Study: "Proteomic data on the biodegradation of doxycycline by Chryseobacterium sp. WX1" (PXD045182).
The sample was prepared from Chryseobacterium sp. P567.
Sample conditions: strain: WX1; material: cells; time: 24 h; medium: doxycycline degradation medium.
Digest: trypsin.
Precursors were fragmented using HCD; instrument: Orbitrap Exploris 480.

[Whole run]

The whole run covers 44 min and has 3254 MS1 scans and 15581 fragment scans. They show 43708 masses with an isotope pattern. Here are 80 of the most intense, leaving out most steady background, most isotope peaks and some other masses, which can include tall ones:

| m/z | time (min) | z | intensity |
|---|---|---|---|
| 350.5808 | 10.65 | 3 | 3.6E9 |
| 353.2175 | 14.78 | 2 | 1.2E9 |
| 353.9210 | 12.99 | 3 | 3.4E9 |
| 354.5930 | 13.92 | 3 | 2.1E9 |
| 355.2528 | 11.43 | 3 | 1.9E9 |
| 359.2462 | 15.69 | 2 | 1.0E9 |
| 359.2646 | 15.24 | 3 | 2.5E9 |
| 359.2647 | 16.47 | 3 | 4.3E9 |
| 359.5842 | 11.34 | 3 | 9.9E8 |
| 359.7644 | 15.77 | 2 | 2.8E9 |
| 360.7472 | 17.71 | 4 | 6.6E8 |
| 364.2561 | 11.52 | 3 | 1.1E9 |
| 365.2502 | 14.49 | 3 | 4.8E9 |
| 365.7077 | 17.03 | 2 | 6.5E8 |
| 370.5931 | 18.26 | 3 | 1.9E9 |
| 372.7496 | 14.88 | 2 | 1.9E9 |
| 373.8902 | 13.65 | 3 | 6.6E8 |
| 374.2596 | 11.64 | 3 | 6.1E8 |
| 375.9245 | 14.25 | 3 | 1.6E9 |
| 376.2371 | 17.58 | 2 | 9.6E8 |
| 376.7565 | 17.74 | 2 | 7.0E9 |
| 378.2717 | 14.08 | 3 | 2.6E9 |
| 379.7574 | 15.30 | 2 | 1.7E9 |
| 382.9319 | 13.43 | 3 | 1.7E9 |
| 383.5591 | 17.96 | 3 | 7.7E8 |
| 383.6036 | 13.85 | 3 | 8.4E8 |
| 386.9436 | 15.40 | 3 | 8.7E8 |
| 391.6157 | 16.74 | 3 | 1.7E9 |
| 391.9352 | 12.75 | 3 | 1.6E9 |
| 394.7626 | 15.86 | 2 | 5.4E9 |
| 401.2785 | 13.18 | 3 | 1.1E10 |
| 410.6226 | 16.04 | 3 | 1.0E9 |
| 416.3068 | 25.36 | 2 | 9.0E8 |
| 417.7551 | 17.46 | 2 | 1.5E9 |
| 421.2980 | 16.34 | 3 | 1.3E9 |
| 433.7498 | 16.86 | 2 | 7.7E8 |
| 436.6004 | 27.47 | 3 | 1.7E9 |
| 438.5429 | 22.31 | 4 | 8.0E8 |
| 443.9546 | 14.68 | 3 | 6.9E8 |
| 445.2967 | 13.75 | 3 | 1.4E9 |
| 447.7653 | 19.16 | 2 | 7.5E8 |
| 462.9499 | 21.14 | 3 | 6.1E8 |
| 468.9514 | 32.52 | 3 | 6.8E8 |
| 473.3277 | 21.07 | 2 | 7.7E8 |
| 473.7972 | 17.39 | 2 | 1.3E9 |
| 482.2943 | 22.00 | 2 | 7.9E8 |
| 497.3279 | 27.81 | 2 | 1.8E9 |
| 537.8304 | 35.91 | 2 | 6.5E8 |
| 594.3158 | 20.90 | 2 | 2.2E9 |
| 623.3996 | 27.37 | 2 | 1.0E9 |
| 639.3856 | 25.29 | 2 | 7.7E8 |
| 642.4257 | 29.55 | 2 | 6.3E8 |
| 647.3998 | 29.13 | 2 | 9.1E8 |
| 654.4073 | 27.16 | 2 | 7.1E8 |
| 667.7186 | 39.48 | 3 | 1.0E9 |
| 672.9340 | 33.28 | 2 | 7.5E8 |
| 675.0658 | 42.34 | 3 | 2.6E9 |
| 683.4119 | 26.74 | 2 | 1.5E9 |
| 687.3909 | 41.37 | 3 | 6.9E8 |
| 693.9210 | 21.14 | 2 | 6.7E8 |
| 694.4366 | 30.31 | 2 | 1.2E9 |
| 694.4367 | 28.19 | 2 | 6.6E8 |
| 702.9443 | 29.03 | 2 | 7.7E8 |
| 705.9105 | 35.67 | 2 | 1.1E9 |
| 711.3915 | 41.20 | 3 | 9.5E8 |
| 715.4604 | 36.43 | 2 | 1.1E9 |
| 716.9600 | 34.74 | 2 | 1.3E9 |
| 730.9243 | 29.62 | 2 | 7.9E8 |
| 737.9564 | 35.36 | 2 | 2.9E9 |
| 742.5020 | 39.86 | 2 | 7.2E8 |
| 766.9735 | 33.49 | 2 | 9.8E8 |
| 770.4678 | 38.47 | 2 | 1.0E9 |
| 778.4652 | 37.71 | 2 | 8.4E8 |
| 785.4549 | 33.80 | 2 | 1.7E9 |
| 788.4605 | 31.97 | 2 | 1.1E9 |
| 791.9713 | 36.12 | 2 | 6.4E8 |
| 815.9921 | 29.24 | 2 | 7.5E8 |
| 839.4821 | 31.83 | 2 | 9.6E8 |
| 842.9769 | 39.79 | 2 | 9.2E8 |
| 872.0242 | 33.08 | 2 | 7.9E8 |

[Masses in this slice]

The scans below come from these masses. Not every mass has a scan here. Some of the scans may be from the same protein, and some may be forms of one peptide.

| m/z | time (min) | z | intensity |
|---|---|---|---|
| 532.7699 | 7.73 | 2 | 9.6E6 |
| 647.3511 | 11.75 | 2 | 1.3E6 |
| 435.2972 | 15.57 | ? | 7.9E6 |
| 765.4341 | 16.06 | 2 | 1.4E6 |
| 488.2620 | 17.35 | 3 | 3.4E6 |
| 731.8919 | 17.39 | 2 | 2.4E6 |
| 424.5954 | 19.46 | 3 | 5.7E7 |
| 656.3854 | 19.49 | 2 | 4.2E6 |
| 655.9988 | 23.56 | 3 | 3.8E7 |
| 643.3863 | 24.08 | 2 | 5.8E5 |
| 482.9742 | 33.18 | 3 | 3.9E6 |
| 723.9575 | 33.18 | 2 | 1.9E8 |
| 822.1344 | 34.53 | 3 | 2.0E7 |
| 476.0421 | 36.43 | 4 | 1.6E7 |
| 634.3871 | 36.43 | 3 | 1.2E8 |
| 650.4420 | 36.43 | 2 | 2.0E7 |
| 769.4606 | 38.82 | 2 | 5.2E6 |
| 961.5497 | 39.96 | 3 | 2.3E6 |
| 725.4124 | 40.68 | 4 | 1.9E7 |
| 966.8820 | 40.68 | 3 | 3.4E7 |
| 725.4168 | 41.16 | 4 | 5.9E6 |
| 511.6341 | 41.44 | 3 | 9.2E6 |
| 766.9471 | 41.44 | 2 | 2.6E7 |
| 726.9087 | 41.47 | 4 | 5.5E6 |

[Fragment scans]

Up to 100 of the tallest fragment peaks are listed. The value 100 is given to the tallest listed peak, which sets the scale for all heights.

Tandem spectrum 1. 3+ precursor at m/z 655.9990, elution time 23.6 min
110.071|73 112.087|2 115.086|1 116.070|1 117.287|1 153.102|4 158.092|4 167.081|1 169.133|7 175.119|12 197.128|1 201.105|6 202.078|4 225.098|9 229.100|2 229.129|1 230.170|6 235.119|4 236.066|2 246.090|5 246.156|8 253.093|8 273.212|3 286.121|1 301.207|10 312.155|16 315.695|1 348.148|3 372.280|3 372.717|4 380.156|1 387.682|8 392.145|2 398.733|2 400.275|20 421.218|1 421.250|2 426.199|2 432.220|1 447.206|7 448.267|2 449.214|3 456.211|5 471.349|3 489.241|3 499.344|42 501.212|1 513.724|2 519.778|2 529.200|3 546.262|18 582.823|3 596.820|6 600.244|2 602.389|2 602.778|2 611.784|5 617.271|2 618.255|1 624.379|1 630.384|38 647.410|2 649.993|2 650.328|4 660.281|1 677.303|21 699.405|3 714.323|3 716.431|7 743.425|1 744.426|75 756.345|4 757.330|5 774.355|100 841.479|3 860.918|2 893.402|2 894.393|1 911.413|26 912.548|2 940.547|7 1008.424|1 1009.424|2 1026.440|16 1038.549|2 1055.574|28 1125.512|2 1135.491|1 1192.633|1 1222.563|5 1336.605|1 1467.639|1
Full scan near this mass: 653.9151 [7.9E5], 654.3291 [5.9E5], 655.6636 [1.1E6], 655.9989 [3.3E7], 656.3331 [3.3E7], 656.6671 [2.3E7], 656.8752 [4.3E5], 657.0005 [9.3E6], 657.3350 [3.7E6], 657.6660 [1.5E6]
Ranked matches: none found

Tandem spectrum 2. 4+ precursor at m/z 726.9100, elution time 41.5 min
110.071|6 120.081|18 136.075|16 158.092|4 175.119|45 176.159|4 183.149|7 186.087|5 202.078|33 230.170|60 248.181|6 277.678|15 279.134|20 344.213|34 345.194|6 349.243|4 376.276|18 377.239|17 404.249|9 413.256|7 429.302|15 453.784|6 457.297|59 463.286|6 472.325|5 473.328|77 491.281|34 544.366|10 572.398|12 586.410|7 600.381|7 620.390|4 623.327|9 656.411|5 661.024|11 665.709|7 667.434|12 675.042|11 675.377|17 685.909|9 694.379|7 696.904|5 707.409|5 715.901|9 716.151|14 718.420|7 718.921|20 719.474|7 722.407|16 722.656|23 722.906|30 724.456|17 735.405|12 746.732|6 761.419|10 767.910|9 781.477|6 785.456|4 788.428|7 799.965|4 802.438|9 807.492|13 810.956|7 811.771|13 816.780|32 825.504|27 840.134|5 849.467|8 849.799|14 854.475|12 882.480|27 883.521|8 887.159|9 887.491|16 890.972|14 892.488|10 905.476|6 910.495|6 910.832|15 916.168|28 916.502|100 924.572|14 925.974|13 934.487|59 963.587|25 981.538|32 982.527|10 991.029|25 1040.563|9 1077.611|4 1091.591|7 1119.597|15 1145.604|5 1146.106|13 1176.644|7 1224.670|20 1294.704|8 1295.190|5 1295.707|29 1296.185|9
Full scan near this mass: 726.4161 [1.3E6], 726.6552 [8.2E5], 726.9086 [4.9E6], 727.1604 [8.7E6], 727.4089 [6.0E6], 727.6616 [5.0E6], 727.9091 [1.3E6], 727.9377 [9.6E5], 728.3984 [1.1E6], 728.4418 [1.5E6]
Ranked matches:
* [TMT6plex]-NIPLGTVISC[Carbamidomethyl]VEMK[TMT6plex]PGQGAILAR, carrying a sodium ion in place of a proton (+21.982 Da) at an undetermined site (highly likely)
From: Large ribosomal subunit protein uL2 (rplB, A0A1N7MVM2, Chryseobacterium gambrini)
Peaks accounted for: 175.119 = y(1) +R | 472.325 = y(4) +ILA | 600.381 = y(6) +GA | 785.456 = y(8) +GQ | 620.390 = y(10)^2+ +K[TMT6plex]P | 685.909 = y(11)^2+ +M | 761.419 = y(12)^2+ +E[Cation:Na] | 810.956 = y(13)^2+ +V | 890.972 = y(14)^2+ +C[Carbamidomethyl] | 934.487 = y(15)^2+ +S | 623.327 = y(15)^3+ | 991.029 = y(16)^2+ +I | 661.024 = y(16)^3+ | 1040.563 = y(17)^2+ +V | 1119.597 = y(19)^2+ +GT | 746.732 = y(19)^3+ | 1224.670 = y(21)^2+ +PL | 816.780 = y(21)^3+ | 854.475 = y(22)^3+ +I | 344.213 = b(1) +[TMT6plex]-N | 457.297 = b(2) +I | 667.434 = b(4) +PL | 724.456 = b(5) +G | 825.504 = b(6) +T | 924.572 = b(7) +V | 158.092 = y(1)-17 | 802.438 = y(13)-17^2+ | 925.974 = y(15)-17^2+ | 807.492 = b(6)-18 | 429.302 = a(2) | 722.407 = precursor-18^4+ | 722.656 = precursor-17^4+ | 230.170 = intact tag | 722.906 = precursor-17^4+ iso1

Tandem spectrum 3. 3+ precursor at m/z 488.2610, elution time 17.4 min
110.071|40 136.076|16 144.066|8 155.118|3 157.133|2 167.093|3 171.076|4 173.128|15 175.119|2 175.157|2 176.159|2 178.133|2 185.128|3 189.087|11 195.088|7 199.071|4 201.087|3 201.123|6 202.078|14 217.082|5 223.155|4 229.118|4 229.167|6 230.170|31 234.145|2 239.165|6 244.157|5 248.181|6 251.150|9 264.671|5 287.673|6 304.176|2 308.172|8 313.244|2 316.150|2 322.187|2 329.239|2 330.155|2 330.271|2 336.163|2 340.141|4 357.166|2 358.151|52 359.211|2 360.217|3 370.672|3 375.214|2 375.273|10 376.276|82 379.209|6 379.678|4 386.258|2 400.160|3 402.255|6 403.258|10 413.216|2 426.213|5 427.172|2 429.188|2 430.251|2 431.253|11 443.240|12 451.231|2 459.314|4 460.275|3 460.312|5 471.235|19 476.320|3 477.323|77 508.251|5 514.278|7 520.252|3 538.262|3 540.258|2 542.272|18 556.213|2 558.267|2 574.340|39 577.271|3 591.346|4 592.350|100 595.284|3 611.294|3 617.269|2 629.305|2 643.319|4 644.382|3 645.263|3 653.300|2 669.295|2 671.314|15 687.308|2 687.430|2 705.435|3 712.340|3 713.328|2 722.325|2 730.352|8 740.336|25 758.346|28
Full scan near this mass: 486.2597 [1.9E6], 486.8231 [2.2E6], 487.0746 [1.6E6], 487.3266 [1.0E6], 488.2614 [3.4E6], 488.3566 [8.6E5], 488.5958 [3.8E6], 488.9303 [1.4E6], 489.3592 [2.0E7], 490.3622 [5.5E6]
Ranked matches:
* YGHLAESIDTK[TMT6plex] (almost certain)
From: MCE family protein (EU348_13330, A0A411DP20, Chryseobacterium indologenes)
Peaks accounted for: 376.276 = y(1) +K[TMT6plex] | 477.323 = y(2) +T | 239.165 = y(2)^2+ | 592.350 = y(3) +D | 705.435 = y(4) +I | 358.151 = b(3) +YGH | 471.235 = b(4) +L | 542.272 = b(5) +A | 671.314 = b(6) +E | 336.163 = b(6)^2+ | 758.346 = b(7) +S | 379.678 = b(7)^2+ | 459.314 = y(2)-18 | 574.340 = y(3)-18 | 287.673 = y(3)-18^2+ | 687.430 = y(4)-18 | 340.141 = b(3)-18 | 653.300 = b(6)-18 | 740.336 = b(7)-18 | 370.672 = b(7)-18^2+ | 330.155 = a(3) | 443.240 = a(4) | 514.278 = a(5) | 643.319 = a(6) | 730.352 = a(7) | 157.133 = LA-28 internal | 167.093 = GH-28 internal | 173.128 = SI-28 internal | 185.128 = LA internal | 189.087 = ES-28 internal | 195.088 = GH internal | 199.071 = ES-18 internal | 201.087 = AE internal | 201.123 = SI internal | 217.082 = ES internal | 223.155 = HL-28 internal | 229.118 = ID internal | 251.150 = HL internal | 308.172 = GHL internal | 316.150 = SID internal | 322.187 = HLA internal | 379.209 = GHLA internal | 451.231 = HLAE internal | 110.071 = H immonium | 136.076 = Y immonium | 230.170 = intact tag

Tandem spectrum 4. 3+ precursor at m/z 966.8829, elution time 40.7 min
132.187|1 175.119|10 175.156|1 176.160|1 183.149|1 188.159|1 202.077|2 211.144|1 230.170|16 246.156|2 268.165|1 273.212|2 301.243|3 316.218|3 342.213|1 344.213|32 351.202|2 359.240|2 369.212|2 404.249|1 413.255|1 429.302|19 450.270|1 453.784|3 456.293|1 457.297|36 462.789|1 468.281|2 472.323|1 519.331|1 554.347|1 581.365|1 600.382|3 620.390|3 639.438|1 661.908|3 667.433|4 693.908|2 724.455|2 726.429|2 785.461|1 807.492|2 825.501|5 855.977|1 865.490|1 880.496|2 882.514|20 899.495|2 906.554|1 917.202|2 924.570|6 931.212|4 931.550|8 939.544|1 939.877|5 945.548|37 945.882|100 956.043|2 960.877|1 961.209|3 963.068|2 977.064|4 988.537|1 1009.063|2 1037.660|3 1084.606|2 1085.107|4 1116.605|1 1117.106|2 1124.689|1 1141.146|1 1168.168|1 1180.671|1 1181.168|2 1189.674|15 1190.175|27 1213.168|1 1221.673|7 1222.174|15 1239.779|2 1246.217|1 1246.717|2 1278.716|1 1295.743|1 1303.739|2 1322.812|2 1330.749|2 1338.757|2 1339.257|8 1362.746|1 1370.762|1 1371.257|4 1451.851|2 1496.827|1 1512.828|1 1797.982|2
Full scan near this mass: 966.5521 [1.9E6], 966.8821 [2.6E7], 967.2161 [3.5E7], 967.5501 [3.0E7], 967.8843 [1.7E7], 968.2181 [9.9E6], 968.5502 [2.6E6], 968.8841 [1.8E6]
Against scan 2, the neutral mass is about 5.98 Da lighter. Recurring here: that scan's b(5), b(6), b(7), y(1), y(4), y(6), y(8) and y(10)^2+. Shifted by that mass, divided by the ion's charge: that scan's y(19)^2+ to 1116.605, y(21)^2+ to 1221.673.
Ranked matches:
* [TMT6plex]-NIPLGTVISC[Carbamidomethyl]VEM[Oxidation]K[TMT6plex]PGQGAILAR (almost certain)
From: Large ribosomal subunit protein uL2 (rplB, A0A1N7MVM2, Chryseobacterium gambrini)
Peaks accounted for: 175.119 = y(1) +R | 246.156 = y(2) +A | 359.240 = y(3) +L | 472.323 = y(4) +I | 600.382 = y(6) +GA | 785.461 = y(8) +GQ | 882.514 = y(9) +P | 1239.779 = y(10) +K[TMT6plex] | 620.390 = y(10)^2+ | 693.908 = y(11)^2+ +M[Oxidation] | 1116.605 = y(19)^2+ | 1221.673 = y(21)^2+ +PL | 344.213 = b(1) +[TMT6plex]-N | 457.297 = b(2) +I | 554.347 = b(3) +P | 667.433 = b(4) +L | 724.455 = b(5) +G | 825.501 = b(6) +T | 924.570 = b(7) +V | 1037.660 = b(8) +I | 1124.689 = b(9) +S | 1512.828 = b(12) +C[Carbamidomethyl]VE | 1009.063 = b(14)^2+ +M[Oxidation]K[TMT6plex] | 342.213 = y(3)-17 | 865.490 = y(9)-17 | 1322.812 = y(11)-64 | 661.908 = y(11)-64^2+ | 1451.851 = y(12)-64 | 1797.982 = y(15)-64 | 1084.606 = y(19)-64^2+ | 1189.674 = y(21)-64^2+ | 1213.168 = y(21)-17^2+ | 807.492 = b(6)-18 | 906.554 = b(7)-18 | 316.218 = a(1) | 429.302 = a(2) | 639.438 = a(4) | 945.548 = precursor-64^3+ | 960.877 = precursor-18^3+ | 961.209 = precursor-17^3+ | 268.165 = PLG internal | 369.212 = PLGT internal | 468.281 = PLGTV internal | 581.365 = PLGTVI internal | 230.170 = intact tag | 945.882 = precursor-64^3+ iso1 | 1085.107 = y(19)-64^2+ iso1 | 1117.106 = y(19)^2+ iso1 | 1190.175 = y(21)-64^2+ iso1 | 1222.174 = y(21)^2+ iso1

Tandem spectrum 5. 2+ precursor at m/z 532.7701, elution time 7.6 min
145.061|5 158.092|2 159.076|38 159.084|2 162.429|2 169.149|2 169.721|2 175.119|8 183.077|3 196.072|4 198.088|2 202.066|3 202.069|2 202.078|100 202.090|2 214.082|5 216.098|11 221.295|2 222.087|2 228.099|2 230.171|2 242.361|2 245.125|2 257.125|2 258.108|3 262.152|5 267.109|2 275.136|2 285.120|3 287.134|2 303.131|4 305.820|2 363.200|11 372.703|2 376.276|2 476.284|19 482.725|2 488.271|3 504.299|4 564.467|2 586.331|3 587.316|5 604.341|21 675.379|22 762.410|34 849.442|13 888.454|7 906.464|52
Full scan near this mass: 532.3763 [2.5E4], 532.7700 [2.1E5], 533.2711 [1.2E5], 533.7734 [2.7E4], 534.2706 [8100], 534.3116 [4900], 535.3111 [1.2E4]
Ranked matches:
* SAGSSAQLTSR (almost certain)
From: Large ribosomal subunit protein uL2 (rplB, A0A1N7MVM2, Chryseobacterium gambrini)
Peaks accounted for: 175.119 = y(1) +R | 262.152 = y(2) +S | 363.200 = y(3) +T | 476.284 = y(4) +L | 604.341 = y(5) +Q | 675.379 = y(6) +A | 762.410 = y(7) +S | 849.442 = y(8) +S | 906.464 = y(9) +G | 159.076 = b(2) +SA | 216.098 = b(3) +G | 303.131 = b(4) +S | 158.092 = y(1)-17 | 245.125 = y(2)-17 | 586.331 = y(5)-18 | 587.316 = y(5)-17 | 372.703 = y(7)-18^2+ | 888.454 = y(9)-18 | 198.088 = b(3)-18 | 285.120 = b(4)-18 | 275.136 = a(4) | 145.061 = GS internal | 287.134 = SAQ internal

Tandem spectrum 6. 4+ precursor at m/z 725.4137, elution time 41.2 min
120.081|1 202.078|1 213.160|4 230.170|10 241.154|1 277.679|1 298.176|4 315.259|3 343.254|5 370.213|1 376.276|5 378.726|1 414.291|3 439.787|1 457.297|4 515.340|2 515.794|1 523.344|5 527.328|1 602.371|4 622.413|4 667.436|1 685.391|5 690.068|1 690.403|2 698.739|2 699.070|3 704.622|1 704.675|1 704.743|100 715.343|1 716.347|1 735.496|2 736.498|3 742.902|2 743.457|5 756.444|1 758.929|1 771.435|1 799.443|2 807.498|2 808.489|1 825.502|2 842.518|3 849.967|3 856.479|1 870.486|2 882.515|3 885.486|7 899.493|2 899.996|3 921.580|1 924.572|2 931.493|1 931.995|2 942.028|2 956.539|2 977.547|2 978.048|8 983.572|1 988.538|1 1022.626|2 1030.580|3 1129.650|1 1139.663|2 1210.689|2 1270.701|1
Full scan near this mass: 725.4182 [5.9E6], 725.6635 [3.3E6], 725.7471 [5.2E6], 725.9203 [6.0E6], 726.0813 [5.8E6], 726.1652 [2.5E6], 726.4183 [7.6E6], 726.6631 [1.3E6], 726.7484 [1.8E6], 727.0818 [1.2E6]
Same neutral mass as scan 4, in a different charge state. Shared peaks include that scan's b(2), b(4), b(6), b(7) and y(9).
Ranked matches:
* [TMT6plex]-NIPLGTVISC[Carbamidomethyl]VEM[Oxidation]K[TMT6plex]PGQGAILAR (highly likely)
From: Large ribosomal subunit protein uL2 (rplB, A0A1N7MVM2, Chryseobacterium gambrini)
Peaks accounted for: 882.515 = y(9) | 931.493 = y(15)^2+ | 457.297 = b(2) +[TMT6plex]-NI | 667.436 = b(4) +PL | 825.502 = b(6) +GT | 924.572 = b(7) +V | 1270.701 = b(20)^2+ | 685.391 = y(11)-17^2+ | 799.443 = y(13)-17^2+ | 899.493 = y(15)-64^2+ | 807.498 = b(6)-18 | 230.170 = intact tag | 899.996 = y(15)-64^2+ iso1 | 931.995 = y(15)^2+ iso1

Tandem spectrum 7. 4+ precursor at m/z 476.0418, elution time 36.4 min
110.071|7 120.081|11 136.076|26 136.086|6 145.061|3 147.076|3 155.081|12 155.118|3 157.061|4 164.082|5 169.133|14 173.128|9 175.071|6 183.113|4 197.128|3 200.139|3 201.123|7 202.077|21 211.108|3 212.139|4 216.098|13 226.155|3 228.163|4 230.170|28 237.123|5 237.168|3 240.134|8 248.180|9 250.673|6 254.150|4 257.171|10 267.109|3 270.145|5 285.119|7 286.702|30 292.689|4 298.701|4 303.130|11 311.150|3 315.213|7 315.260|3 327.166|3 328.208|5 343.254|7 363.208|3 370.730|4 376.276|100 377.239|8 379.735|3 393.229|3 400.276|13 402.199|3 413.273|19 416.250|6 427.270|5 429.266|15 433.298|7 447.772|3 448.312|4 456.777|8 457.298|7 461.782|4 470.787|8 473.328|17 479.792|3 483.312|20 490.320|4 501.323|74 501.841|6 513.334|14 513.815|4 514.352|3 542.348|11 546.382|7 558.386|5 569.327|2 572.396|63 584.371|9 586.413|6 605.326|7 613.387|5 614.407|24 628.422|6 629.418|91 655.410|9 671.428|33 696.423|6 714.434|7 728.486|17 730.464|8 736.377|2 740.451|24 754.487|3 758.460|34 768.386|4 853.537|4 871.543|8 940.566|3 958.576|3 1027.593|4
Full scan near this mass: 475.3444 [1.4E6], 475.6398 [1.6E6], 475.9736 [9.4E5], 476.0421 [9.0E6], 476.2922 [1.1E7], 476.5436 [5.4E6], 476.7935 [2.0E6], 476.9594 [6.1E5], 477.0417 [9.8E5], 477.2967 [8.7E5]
Ranked matches:
* [TMT6plex]-LGTLGSLSSQVGPVK[TMT6plex] (almost certain)
From: MCE family protein (EU348_13330, A0A411DP20, Chryseobacterium indologenes)
Peaks accounted for: 376.276 = y(1) +K[TMT6plex] | 572.396 = y(3) +PV | 286.702 = y(3)^2+ | 629.418 = y(4) +G | 315.213 = y(4)^2+ | 728.486 = y(5) +V | 343.254 = b(1) +[TMT6plex]-L | 400.276 = b(2) +G | 501.323 = b(3) +T | 614.407 = b(4) +L | 671.428 = b(5) +G | 758.460 = b(6) +S | 871.543 = b(7) +L | 958.576 = b(8) +S | 483.312 = b(3)-18 | 740.451 = b(6)-18 | 853.537 = b(7)-18 | 940.566 = b(8)-18 | 1027.593 = b(9)-18 | 315.260 = a(1) | 473.328 = a(3) | 586.413 = a(4) | 730.464 = a(6) | 145.061 = GS internal | 147.076 = SS-28 internal | 155.081 = GP internal | 157.061 = SS-18 internal | 169.133 = PV-28 internal | 173.128 = SL-28 internal | 175.071 = SS internal | 183.113 = SL-18 internal | 197.128 = PV internal | 201.123 = SL internal | 216.098 = SQ internal | 254.150 = VGP internal | 285.119 = SSQ-18 internal | 303.130 = SSQ internal | 402.199 = SSQV internal | 230.170 = intact tag

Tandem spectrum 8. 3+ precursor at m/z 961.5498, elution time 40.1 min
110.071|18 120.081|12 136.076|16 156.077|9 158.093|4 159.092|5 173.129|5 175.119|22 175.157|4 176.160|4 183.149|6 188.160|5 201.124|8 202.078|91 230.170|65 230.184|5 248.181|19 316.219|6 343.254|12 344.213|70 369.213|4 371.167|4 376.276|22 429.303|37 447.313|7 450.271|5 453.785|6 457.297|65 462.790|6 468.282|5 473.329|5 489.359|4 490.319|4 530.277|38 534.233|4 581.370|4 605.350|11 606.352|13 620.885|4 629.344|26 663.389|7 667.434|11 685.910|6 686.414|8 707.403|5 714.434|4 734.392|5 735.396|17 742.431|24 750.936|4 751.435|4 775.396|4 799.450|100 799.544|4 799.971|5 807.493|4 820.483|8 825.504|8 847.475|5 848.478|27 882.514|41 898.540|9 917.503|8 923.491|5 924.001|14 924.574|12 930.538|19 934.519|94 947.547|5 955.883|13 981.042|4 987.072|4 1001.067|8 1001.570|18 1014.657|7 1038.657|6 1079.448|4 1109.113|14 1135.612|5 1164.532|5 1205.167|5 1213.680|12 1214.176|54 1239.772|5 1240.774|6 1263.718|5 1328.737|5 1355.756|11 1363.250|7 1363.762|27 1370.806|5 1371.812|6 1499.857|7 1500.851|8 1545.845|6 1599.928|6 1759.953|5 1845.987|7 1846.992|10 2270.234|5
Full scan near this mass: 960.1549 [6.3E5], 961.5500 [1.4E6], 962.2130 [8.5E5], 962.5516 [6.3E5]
Relative to scan 6, the neutral mass is about 16.00 Da lighter. The peaks in common include that scan's b(2), b(4), b(6), b(7) and y(9). Moved by the same mass, divided by the ion's charge: scan 6's y(15)^2+ to 923.491.
Ranked matches:
* [TMT6plex]-NIPLGTVISC[Carbamidomethyl]VEMK[TMT6plex]PGQGAILAR (almost certain)
From: Large ribosomal subunit protein uL2 (rplB, A0A1N7MVM2, Chryseobacterium gambrini)
Peaks accounted for: 175.119 = y(1) +R | 882.514 = y(9) | 1239.772 = y(10) +K[TMT6plex] | 1370.806 = y(11) +M | 685.910 = y(11)^2+ | 1499.857 = y(12) +E | 799.971 = y(13)^2+ +V | 1845.987 = y(15) +SC[Carbamidomethyl] | 923.491 = y(15)^2+ | 1213.680 = y(21)^2+ | 344.213 = b(1) +[TMT6plex]-N | 457.297 = b(2) +I | 667.434 = b(4) +PL | 825.504 = b(6) +GT | 924.574 = b(7) +V | 1001.067 = b(14)^2+ | 158.093 = y(1)-17 | 1205.167 = y(21)-17^2+ | 807.493 = b(6)-18 | 316.219 = a(1) | 429.303 = a(2) | 955.883 = precursor-17^3+ | 369.213 = PLGT internal | 468.282 = PLGTV internal | 581.370 = PLGTVI internal | 230.170 = intact tag | 686.414 = y(11)^2+ iso1 | 1001.570 = b(14)^2+ iso1 | 1240.774 = y(10) iso1 | 1371.812 = y(11) iso1 | 1500.851 = y(12) iso1 | 1846.992 = y(15) iso1

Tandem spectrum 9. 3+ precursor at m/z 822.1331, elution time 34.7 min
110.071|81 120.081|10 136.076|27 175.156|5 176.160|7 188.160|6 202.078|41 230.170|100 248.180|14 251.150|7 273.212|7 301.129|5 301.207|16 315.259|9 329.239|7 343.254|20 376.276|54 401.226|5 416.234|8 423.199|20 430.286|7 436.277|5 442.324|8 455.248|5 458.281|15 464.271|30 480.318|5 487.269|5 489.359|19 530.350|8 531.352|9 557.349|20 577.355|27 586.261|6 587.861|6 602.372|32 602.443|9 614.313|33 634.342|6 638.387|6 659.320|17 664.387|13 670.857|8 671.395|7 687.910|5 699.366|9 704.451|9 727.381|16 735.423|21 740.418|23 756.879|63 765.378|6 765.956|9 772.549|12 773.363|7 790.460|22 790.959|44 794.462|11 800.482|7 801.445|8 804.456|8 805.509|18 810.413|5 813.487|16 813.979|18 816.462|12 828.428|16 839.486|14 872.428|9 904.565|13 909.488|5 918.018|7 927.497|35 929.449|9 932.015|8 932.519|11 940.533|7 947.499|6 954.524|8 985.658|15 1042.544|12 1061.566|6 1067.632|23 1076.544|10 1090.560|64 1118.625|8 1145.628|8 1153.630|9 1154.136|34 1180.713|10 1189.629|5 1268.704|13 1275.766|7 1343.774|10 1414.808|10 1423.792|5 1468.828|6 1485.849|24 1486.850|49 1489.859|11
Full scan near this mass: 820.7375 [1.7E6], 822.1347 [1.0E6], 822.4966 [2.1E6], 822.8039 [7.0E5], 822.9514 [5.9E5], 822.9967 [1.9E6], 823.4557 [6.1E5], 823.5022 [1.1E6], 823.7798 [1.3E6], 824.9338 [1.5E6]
Ranked matches:
* [TMT6plex]-IVN[Deamidated]NFEEITTNK[TMT6plex]PEK[TMT6plex] (almost certain)
From: Large ribosomal subunit protein uL2 (rplB, A0A1N7MVM2, Chryseobacterium gambrini)
Peaks accounted for: 376.276 = y(1) +K[TMT6plex] | 602.372 = y(3) +PE | 480.318 = y(4)^2+ +K[TMT6plex] | 587.861 = y(6)^2+ +TN | 1275.766 = y(7) +T | 638.387 = y(7)^2+ | 954.524 = y(12)^2+ | 1061.566 = y(14)^2+ +VN[Deamidated] | 343.254 = b(1) +[TMT6plex]-I | 442.324 = b(2) +V | 557.349 = b(3) +N[Deamidated] | 671.395 = b(4) +N | 947.499 = b(6) +FE | 1076.544 = b(7) +E | 1189.629 = b(8) +I | 932.015 = b(12)^2+ | 315.259 = a(1) | 816.462 = precursor-17^3+ | 120.081 = F immonium | 230.170 = intact tag | 932.519 = b(12)^2+ iso1

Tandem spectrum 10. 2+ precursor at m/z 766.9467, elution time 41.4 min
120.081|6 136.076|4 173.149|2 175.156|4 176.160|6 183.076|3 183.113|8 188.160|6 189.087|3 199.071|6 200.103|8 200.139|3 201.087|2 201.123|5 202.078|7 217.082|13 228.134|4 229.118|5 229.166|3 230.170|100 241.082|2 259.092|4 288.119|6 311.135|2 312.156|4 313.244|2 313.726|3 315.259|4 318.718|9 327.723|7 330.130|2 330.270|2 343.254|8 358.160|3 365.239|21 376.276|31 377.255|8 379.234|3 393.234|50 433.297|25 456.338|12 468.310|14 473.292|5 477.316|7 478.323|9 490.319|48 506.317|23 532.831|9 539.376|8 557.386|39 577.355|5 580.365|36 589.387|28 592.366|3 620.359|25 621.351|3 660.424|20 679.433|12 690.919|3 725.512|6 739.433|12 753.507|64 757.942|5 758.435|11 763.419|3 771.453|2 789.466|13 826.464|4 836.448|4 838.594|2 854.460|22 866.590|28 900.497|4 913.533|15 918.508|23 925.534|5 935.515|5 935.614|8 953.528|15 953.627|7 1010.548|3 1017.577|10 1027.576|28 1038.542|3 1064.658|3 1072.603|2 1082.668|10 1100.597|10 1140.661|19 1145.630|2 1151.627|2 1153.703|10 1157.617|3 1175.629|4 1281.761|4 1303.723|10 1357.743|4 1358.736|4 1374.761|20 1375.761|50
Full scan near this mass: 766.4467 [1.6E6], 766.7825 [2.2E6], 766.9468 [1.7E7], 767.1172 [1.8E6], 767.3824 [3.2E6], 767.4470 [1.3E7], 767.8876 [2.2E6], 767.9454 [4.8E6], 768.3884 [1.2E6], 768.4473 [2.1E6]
Ranked matches:
* [TMT6plex]-YINFSVFGK[TMT6plex] (almost certain)
From: MCE family protein (EU348_13330, A0A411DP20, Chryseobacterium indologenes)
Peaks accounted for: 376.276 = y(1) +K[TMT6plex] | 433.297 = y(2) +G | 580.365 = y(3) +F | 679.433 = y(4) +V | 913.533 = y(6) +FS | 1027.576 = y(7) +N | 1140.661 = y(8) +I | 393.234 = b(1) +[TMT6plex]-Y | 506.317 = b(2) +I | 620.359 = b(3) +N | 854.460 = b(5) +FS | 953.528 = b(6) +V | 1100.597 = b(7) +F | 1157.617 = b(8) +G | 1010.548 = y(7)-17 | 836.448 = b(5)-18 | 935.515 = b(6)-18 | 365.239 = a(1) | 478.323 = a(2) | 592.366 = a(3) | 826.464 = a(5) | 925.534 = a(6) | 1072.603 = a(7) | 757.942 = precursor-18^2+ | 758.435 = precursor-17^2+ | 120.081 = F immonium | 136.076 = Y immonium | 230.170 = intact tag

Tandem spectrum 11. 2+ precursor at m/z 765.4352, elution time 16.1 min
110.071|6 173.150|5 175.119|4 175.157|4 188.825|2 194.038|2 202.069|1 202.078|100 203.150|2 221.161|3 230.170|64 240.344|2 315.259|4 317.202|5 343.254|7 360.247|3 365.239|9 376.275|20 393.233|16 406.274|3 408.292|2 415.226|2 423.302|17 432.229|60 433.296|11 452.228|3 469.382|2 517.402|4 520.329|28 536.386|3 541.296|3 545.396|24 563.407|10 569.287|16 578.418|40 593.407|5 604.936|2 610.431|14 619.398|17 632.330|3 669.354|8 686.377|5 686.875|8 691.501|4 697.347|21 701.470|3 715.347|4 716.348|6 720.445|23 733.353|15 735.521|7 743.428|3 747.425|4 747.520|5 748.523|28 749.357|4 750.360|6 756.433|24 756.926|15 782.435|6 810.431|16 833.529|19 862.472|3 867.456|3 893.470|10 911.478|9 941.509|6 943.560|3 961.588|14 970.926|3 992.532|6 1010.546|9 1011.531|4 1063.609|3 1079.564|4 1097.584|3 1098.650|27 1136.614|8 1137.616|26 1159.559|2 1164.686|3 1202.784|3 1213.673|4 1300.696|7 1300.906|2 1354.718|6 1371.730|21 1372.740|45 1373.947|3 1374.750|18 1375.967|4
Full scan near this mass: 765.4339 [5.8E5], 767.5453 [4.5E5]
Ranked matches:
* [TMT6plex]-SDHQLTVSGK[TMT6plex] (almost certain)
From: Large ribosomal subunit protein uL2 (rplB, A0A1N7MVM2, Chryseobacterium gambrini)
Peaks accounted for: 376.275 = y(1) +K[TMT6plex] | 433.296 = y(2) +G | 520.329 = y(3) +S | 619.398 = y(4) +V | 720.445 = y(5) +T | 833.529 = y(6) +L | 961.588 = y(7) +Q | 1098.650 = y(8) +H | 1213.673 = y(9) +D | 317.202 = b(1) +[TMT6plex]-S | 432.229 = b(2) +D | 569.287 = b(3) +H | 697.347 = b(4) +Q | 810.431 = b(5) +L | 911.478 = b(6) +T | 1010.546 = b(7) +V | 1097.584 = b(8) +S | 893.470 = b(6)-18 | 992.532 = b(7)-18 | 1079.564 = b(8)-18 | 541.296 = a(3) | 669.354 = a(4) | 782.435 = a(5) | 756.433 = precursor-18^2+ | 756.926 = precursor-17^2+ | 110.071 = H immonium | 230.170 = intact tag

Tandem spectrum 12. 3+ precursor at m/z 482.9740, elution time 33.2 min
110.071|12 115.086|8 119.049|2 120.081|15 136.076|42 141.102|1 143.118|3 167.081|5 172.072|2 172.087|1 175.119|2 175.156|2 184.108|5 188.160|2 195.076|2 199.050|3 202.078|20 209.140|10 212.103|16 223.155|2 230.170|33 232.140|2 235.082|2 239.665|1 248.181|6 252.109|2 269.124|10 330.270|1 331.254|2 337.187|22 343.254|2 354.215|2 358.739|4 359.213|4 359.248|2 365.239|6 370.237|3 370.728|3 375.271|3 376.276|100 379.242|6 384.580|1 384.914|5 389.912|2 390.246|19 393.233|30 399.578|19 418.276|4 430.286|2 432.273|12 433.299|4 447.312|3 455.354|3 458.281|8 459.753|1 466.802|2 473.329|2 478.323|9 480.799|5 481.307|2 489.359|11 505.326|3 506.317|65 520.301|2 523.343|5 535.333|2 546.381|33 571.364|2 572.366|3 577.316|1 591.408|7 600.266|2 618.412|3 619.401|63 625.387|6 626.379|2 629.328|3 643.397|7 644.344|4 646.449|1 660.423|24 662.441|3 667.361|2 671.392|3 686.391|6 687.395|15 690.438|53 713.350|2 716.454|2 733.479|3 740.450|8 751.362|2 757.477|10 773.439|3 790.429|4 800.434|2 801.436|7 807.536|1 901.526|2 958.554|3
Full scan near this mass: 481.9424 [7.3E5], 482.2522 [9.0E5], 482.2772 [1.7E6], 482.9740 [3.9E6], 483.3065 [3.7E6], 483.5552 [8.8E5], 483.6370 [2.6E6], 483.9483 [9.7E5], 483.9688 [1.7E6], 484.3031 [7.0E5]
Ranked matches:
* [TMT6plex]-YIIAPNGIK[TMT6plex] (almost certain)
From: Large ribosomal subunit protein uL2 (rplB, A0A1N7MVM2, Chryseobacterium gambrini)
Peaks accounted for: 376.276 = y(1) +K[TMT6plex] | 489.359 = y(2) +I | 546.381 = y(3) +G | 660.423 = y(4) +N | 757.477 = y(5) +P | 379.242 = y(5)^2+ | 393.233 = b(1) +[TMT6plex]-Y | 506.317 = b(2) +I | 619.401 = b(3) +I | 690.438 = b(4) +A | 901.526 = b(6) +PN | 958.554 = b(7) +G | 359.248 = y(1)-17 | 643.397 = y(4)-17 | 740.450 = y(5)-17 | 370.728 = y(5)-17^2+ | 365.239 = a(1) | 478.323 = a(2) | 591.408 = a(3) | 662.441 = a(4) | 172.072 = NG internal | 184.108 = PN-28 internal | 212.103 = PN internal | 269.124 = PNG internal | 136.076 = Y immonium | 230.170 = intact tag

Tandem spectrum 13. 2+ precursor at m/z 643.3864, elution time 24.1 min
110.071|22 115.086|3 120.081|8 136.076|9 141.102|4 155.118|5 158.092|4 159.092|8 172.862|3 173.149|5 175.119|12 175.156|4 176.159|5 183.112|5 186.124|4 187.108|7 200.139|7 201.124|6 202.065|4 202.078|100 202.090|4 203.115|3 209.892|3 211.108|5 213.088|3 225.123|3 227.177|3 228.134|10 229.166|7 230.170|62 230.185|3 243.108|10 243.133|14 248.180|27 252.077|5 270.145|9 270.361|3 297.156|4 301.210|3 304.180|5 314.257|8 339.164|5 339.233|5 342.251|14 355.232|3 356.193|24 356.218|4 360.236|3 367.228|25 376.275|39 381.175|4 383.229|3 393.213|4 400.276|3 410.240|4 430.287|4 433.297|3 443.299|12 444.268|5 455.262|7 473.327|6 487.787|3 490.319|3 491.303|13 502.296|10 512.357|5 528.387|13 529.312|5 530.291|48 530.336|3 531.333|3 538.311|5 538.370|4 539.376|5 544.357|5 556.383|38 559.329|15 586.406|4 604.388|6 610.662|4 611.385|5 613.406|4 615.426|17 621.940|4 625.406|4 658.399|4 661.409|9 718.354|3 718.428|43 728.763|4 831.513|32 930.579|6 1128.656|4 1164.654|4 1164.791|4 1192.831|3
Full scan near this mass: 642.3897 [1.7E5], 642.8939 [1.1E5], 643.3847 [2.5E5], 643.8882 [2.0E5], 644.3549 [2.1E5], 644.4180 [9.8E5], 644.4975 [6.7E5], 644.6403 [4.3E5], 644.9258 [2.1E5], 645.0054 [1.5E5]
Ranked matches:
* LNQVIGGIDK[TMT6plex] (almost certain)
From: MCE family protein (EU348_13330, A0A411DP20, Chryseobacterium indologenes)
Peaks accounted for: 376.275 = y(1) +K[TMT6plex] | 491.303 = y(2) +D | 604.388 = y(3) +I | 661.409 = y(4) +G | 718.428 = y(5) +G | 831.513 = y(6) +I | 930.579 = y(7) +V | 228.134 = b(2) +LN | 356.193 = b(3) +Q | 455.262 = b(4) +V | 211.108 = b(2)-17 | 339.164 = b(3)-17 | 200.139 = a(2) | 230.170 = intact tag

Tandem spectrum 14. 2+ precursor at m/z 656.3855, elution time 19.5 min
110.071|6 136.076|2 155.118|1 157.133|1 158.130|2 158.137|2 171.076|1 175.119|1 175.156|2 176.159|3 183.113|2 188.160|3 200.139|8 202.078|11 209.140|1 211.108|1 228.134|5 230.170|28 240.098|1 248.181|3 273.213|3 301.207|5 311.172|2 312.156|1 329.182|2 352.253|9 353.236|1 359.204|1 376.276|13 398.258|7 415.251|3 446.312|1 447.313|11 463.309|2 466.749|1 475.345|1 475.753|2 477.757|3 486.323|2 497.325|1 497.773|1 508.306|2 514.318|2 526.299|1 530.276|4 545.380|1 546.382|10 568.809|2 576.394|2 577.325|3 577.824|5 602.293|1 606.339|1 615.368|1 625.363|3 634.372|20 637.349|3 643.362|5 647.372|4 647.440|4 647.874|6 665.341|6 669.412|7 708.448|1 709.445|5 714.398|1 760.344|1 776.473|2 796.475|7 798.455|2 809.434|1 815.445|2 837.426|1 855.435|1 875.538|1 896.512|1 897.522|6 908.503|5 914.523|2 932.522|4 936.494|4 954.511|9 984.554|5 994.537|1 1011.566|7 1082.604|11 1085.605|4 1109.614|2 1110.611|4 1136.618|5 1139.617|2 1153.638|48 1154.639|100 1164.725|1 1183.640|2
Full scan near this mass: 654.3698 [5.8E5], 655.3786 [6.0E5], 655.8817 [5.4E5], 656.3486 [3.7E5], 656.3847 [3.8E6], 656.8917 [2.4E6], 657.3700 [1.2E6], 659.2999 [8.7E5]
Ranked matches:
* [TMT6plex]-ANVEATVK[TMT6plex] plus a sodium ion in place of a proton (+21.982 Da), site not determined (about even)
From: Large ribosomal subunit protein uL2 (rplB, A0A1N7MVM2, Chryseobacterium gambrini), if the peptide is right
Peaks accounted for: 376.276 = y(1) +K[TMT6plex] | 475.345 = y(2) +V | 576.394 = y(3) +T | 798.455 = y(5) +E[Cation:Na]A | 897.522 = y(6) +V | 1011.566 = y(7) +N | 301.207 = b(1) +[TMT6plex]-A | 415.251 = b(2) +N | 514.318 = b(3) +V | 665.341 = b(4) +E[Cation:Na] | 837.426 = b(6) +AT | 936.494 = b(7) +V | 994.537 = y(7)-17 | 497.773 = y(7)-17^2+ | 273.213 = a(1) | 486.323 = a(3) | 637.349 = a(4) | 809.434 = a(6) | 908.503 = a(7) | 647.874 = precursor-17^2+ | 230.170 = intact tag

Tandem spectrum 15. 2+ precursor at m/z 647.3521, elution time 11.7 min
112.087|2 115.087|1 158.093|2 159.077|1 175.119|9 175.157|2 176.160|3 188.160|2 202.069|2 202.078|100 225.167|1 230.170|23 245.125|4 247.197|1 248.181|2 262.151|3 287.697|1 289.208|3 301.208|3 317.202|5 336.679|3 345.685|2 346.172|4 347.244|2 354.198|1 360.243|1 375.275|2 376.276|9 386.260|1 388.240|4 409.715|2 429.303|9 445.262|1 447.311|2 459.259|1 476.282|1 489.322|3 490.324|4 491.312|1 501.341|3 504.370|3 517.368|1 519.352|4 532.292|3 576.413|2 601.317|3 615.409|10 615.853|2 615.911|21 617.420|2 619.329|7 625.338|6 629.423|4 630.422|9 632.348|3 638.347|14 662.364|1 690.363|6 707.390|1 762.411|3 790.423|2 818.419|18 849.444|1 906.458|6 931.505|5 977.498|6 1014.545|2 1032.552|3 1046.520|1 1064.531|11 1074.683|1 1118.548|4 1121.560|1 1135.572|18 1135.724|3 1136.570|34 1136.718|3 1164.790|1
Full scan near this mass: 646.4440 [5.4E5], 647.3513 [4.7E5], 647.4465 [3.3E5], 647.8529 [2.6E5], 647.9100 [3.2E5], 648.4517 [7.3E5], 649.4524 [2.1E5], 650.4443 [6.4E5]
Compared with scan 5, the neutral mass is about 229.16 Da heavier. The peaks in common include that scan's y(1), y(2), y(4), y(7), y(8) and y(9). Shifted by that mass: scan 5's b(2) to 388.240, b(3) to 445.262, b(4) to 532.292.
Ranked matches:
* [TMT6plex]-SAGSSAQLTSR (almost certain)
From: Large ribosomal subunit protein uL2 (rplB, A0A1N7MVM2, Chryseobacterium gambrini)
Peaks accounted for: 175.119 = y(1) +R | 262.151 = y(2) +S | 476.282 = y(4) +LT | 762.411 = y(7) +SAQ | 849.444 = y(8) +S | 906.458 = y(9) +G | 977.498 = y(10) +A | 317.202 = b(1) +[TMT6plex]-S | 388.240 = b(2) +A | 445.262 = b(3) +G | 532.292 = b(4) +S | 619.329 = b(5) +S | 690.363 = b(6) +A | 818.419 = b(7) +Q | 931.505 = b(8) +L | 1032.552 = b(9) +T | 158.093 = y(1)-17 | 245.125 = y(2)-17 | 346.172 = y(3)-17 | 459.259 = y(4)-17 | 601.317 = b(5)-18 | 1014.545 = b(9)-18 | 289.208 = a(1) | 360.243 = a(2) | 662.364 = a(6) | 790.423 = a(7) | 638.347 = precursor-18^2+ | 112.087 = R-17 immonium | 230.170 = intact tag

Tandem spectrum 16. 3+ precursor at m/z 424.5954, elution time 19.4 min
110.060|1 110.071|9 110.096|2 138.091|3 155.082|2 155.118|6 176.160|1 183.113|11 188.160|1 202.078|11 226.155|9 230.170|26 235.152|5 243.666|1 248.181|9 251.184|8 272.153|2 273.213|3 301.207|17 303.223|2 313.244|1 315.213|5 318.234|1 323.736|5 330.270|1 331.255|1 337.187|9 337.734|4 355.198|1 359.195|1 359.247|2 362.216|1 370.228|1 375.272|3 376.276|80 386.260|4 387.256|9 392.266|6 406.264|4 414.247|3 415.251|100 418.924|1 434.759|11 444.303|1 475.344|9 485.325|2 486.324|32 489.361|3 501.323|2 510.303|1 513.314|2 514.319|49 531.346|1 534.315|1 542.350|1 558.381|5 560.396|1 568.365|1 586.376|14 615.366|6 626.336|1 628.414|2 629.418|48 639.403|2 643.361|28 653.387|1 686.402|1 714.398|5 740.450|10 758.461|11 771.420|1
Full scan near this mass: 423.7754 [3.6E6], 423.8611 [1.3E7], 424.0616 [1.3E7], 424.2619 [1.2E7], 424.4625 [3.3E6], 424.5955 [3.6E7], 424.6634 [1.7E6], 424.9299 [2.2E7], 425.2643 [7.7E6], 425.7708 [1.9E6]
Ranked matches:
* [TMT6plex]-ANVEAT[Dehydrated]VK[TMT6plex] (highly likely)
From: Large ribosomal subunit protein uL2 (rplB, A0A1N7MVM2, Chryseobacterium gambrini)
Peaks accounted for: 376.276 = y(1) +K[TMT6plex] | 475.344 = y(2) +V | 558.381 = y(3) +T[Dehydrated] | 629.418 = y(4) +A | 315.213 = y(4)^2+ | 758.461 = y(5) +E | 301.207 = b(1) +[TMT6plex]-A | 415.251 = b(2) +N | 514.319 = b(3) +V | 643.361 = b(4) +E | 714.398 = b(5) +A | 359.247 = y(1)-17 | 740.450 = y(5)-18 | 626.336 = b(4)-17 | 273.213 = a(1) | 387.256 = a(2) | 486.324 = a(3) | 615.366 = a(4) | 686.402 = a(5) | 418.924 = precursor-17^3+ | 155.082 = AT[Dehydrated] internal | 155.118 = T[Dehydrated]V-28 internal | 183.113 = T[Dehydrated]V internal | 230.170 = intact tag

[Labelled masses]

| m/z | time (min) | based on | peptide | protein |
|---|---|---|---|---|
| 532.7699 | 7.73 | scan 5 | SAGSSAQLTSR | rplB |
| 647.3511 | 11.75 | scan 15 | [TMT6plex]-SAGSSAQLTSR | rplB |
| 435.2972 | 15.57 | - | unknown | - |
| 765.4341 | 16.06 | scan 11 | [TMT6plex]-SDHQLTVSGK[TMT6plex] | rplB |
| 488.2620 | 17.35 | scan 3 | YGHLAESIDTK[TMT6plex] | MCE family protein (A0A411DP20) |
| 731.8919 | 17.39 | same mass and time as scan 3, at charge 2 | YGHLAESIDTK[TMT6plex] | MCE family protein (A0A411DP20) |
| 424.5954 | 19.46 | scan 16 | [TMT6plex]-ANVEAT[Dehydrated]VK[TMT6plex] | rplB |
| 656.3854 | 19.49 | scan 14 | [TMT6plex]-ANVEATVK[TMT6plex], carrying a sodium ion in place of a proton (+21.982 Da) at an undetermined site (only a guess) | rplB, if the peptide is right |
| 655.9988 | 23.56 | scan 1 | unknown | - |
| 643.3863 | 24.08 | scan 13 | LNQVIGGIDK[TMT6plex] | MCE family protein (A0A411DP20) |
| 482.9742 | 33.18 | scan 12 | [TMT6plex]-YIIAPNGIK[TMT6plex] | rplB |
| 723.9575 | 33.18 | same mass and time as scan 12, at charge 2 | [TMT6plex]-YIIAPNGIK[TMT6plex] | rplB |
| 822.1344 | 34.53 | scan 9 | [TMT6plex]-IVN[Deamidated]NFEEITTNK[TMT6plex]PEK[TMT6plex] | rplB |
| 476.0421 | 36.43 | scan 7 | [TMT6plex]-LGTLGSLSSQVGPVK[TMT6plex] | MCE family protein (A0A411DP20) |
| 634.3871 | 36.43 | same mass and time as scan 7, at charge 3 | [TMT6plex]-LGTLGSLSSQVGPVK[TMT6plex] | MCE family protein (A0A411DP20) |
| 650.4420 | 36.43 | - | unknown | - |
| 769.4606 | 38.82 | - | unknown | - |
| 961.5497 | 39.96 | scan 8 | [TMT6plex]-NIPLGTVISC[Carbamidomethyl]VEMK[TMT6plex]PGQGAILAR | rplB |
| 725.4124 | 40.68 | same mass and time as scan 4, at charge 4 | [TMT6plex]-NIPLGTVISC[Carbamidomethyl]VEM[Oxidation]K[TMT6plex]PGQGAILAR | rplB |
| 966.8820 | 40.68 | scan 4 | [TMT6plex]-NIPLGTVISC[Carbamidomethyl]VEM[Oxidation]K[TMT6plex]PGQGAILAR | rplB |
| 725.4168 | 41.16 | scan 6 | [TMT6plex]-NIPLGTVISC[Carbamidomethyl]VEM[Oxidation]K[TMT6plex]PGQGAILAR | rplB |
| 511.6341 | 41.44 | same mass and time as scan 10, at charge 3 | [TMT6plex]-YINFSVFGK[TMT6plex] | MCE family protein (A0A411DP20) |
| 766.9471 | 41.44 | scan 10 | [TMT6plex]-YINFSVFGK[TMT6plex] | MCE family protein (A0A411DP20) |
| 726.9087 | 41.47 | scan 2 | [TMT6plex]-NIPLGTVISC[Carbamidomethyl]VEMK[TMT6plex]PGQGAILAR plus a sodium ion in place of a proton (+21.982 Da), site not determined | rplB |

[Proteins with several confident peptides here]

- Scans 2, 4, 5, 6, 8, 9, 11, 12, 15 and 16: 6 peptides of Large ribosomal subunit protein uL2 (rplB, A0A1N7MVM2, Chryseobacterium gambrini). These scans cover residues 17-31, 72-79, 103-111, 134-167 and 198-207 of its 273 residues. Scan 14 may belong here too.
- Scans 3, 7, 10 and 13: 4 peptides of MCE family protein (EU348_13330, A0A411DP20, Chryseobacterium indologenes). These scans cover residues 134-148, 230-240, 256-265 and 304-312 of its 316 residues.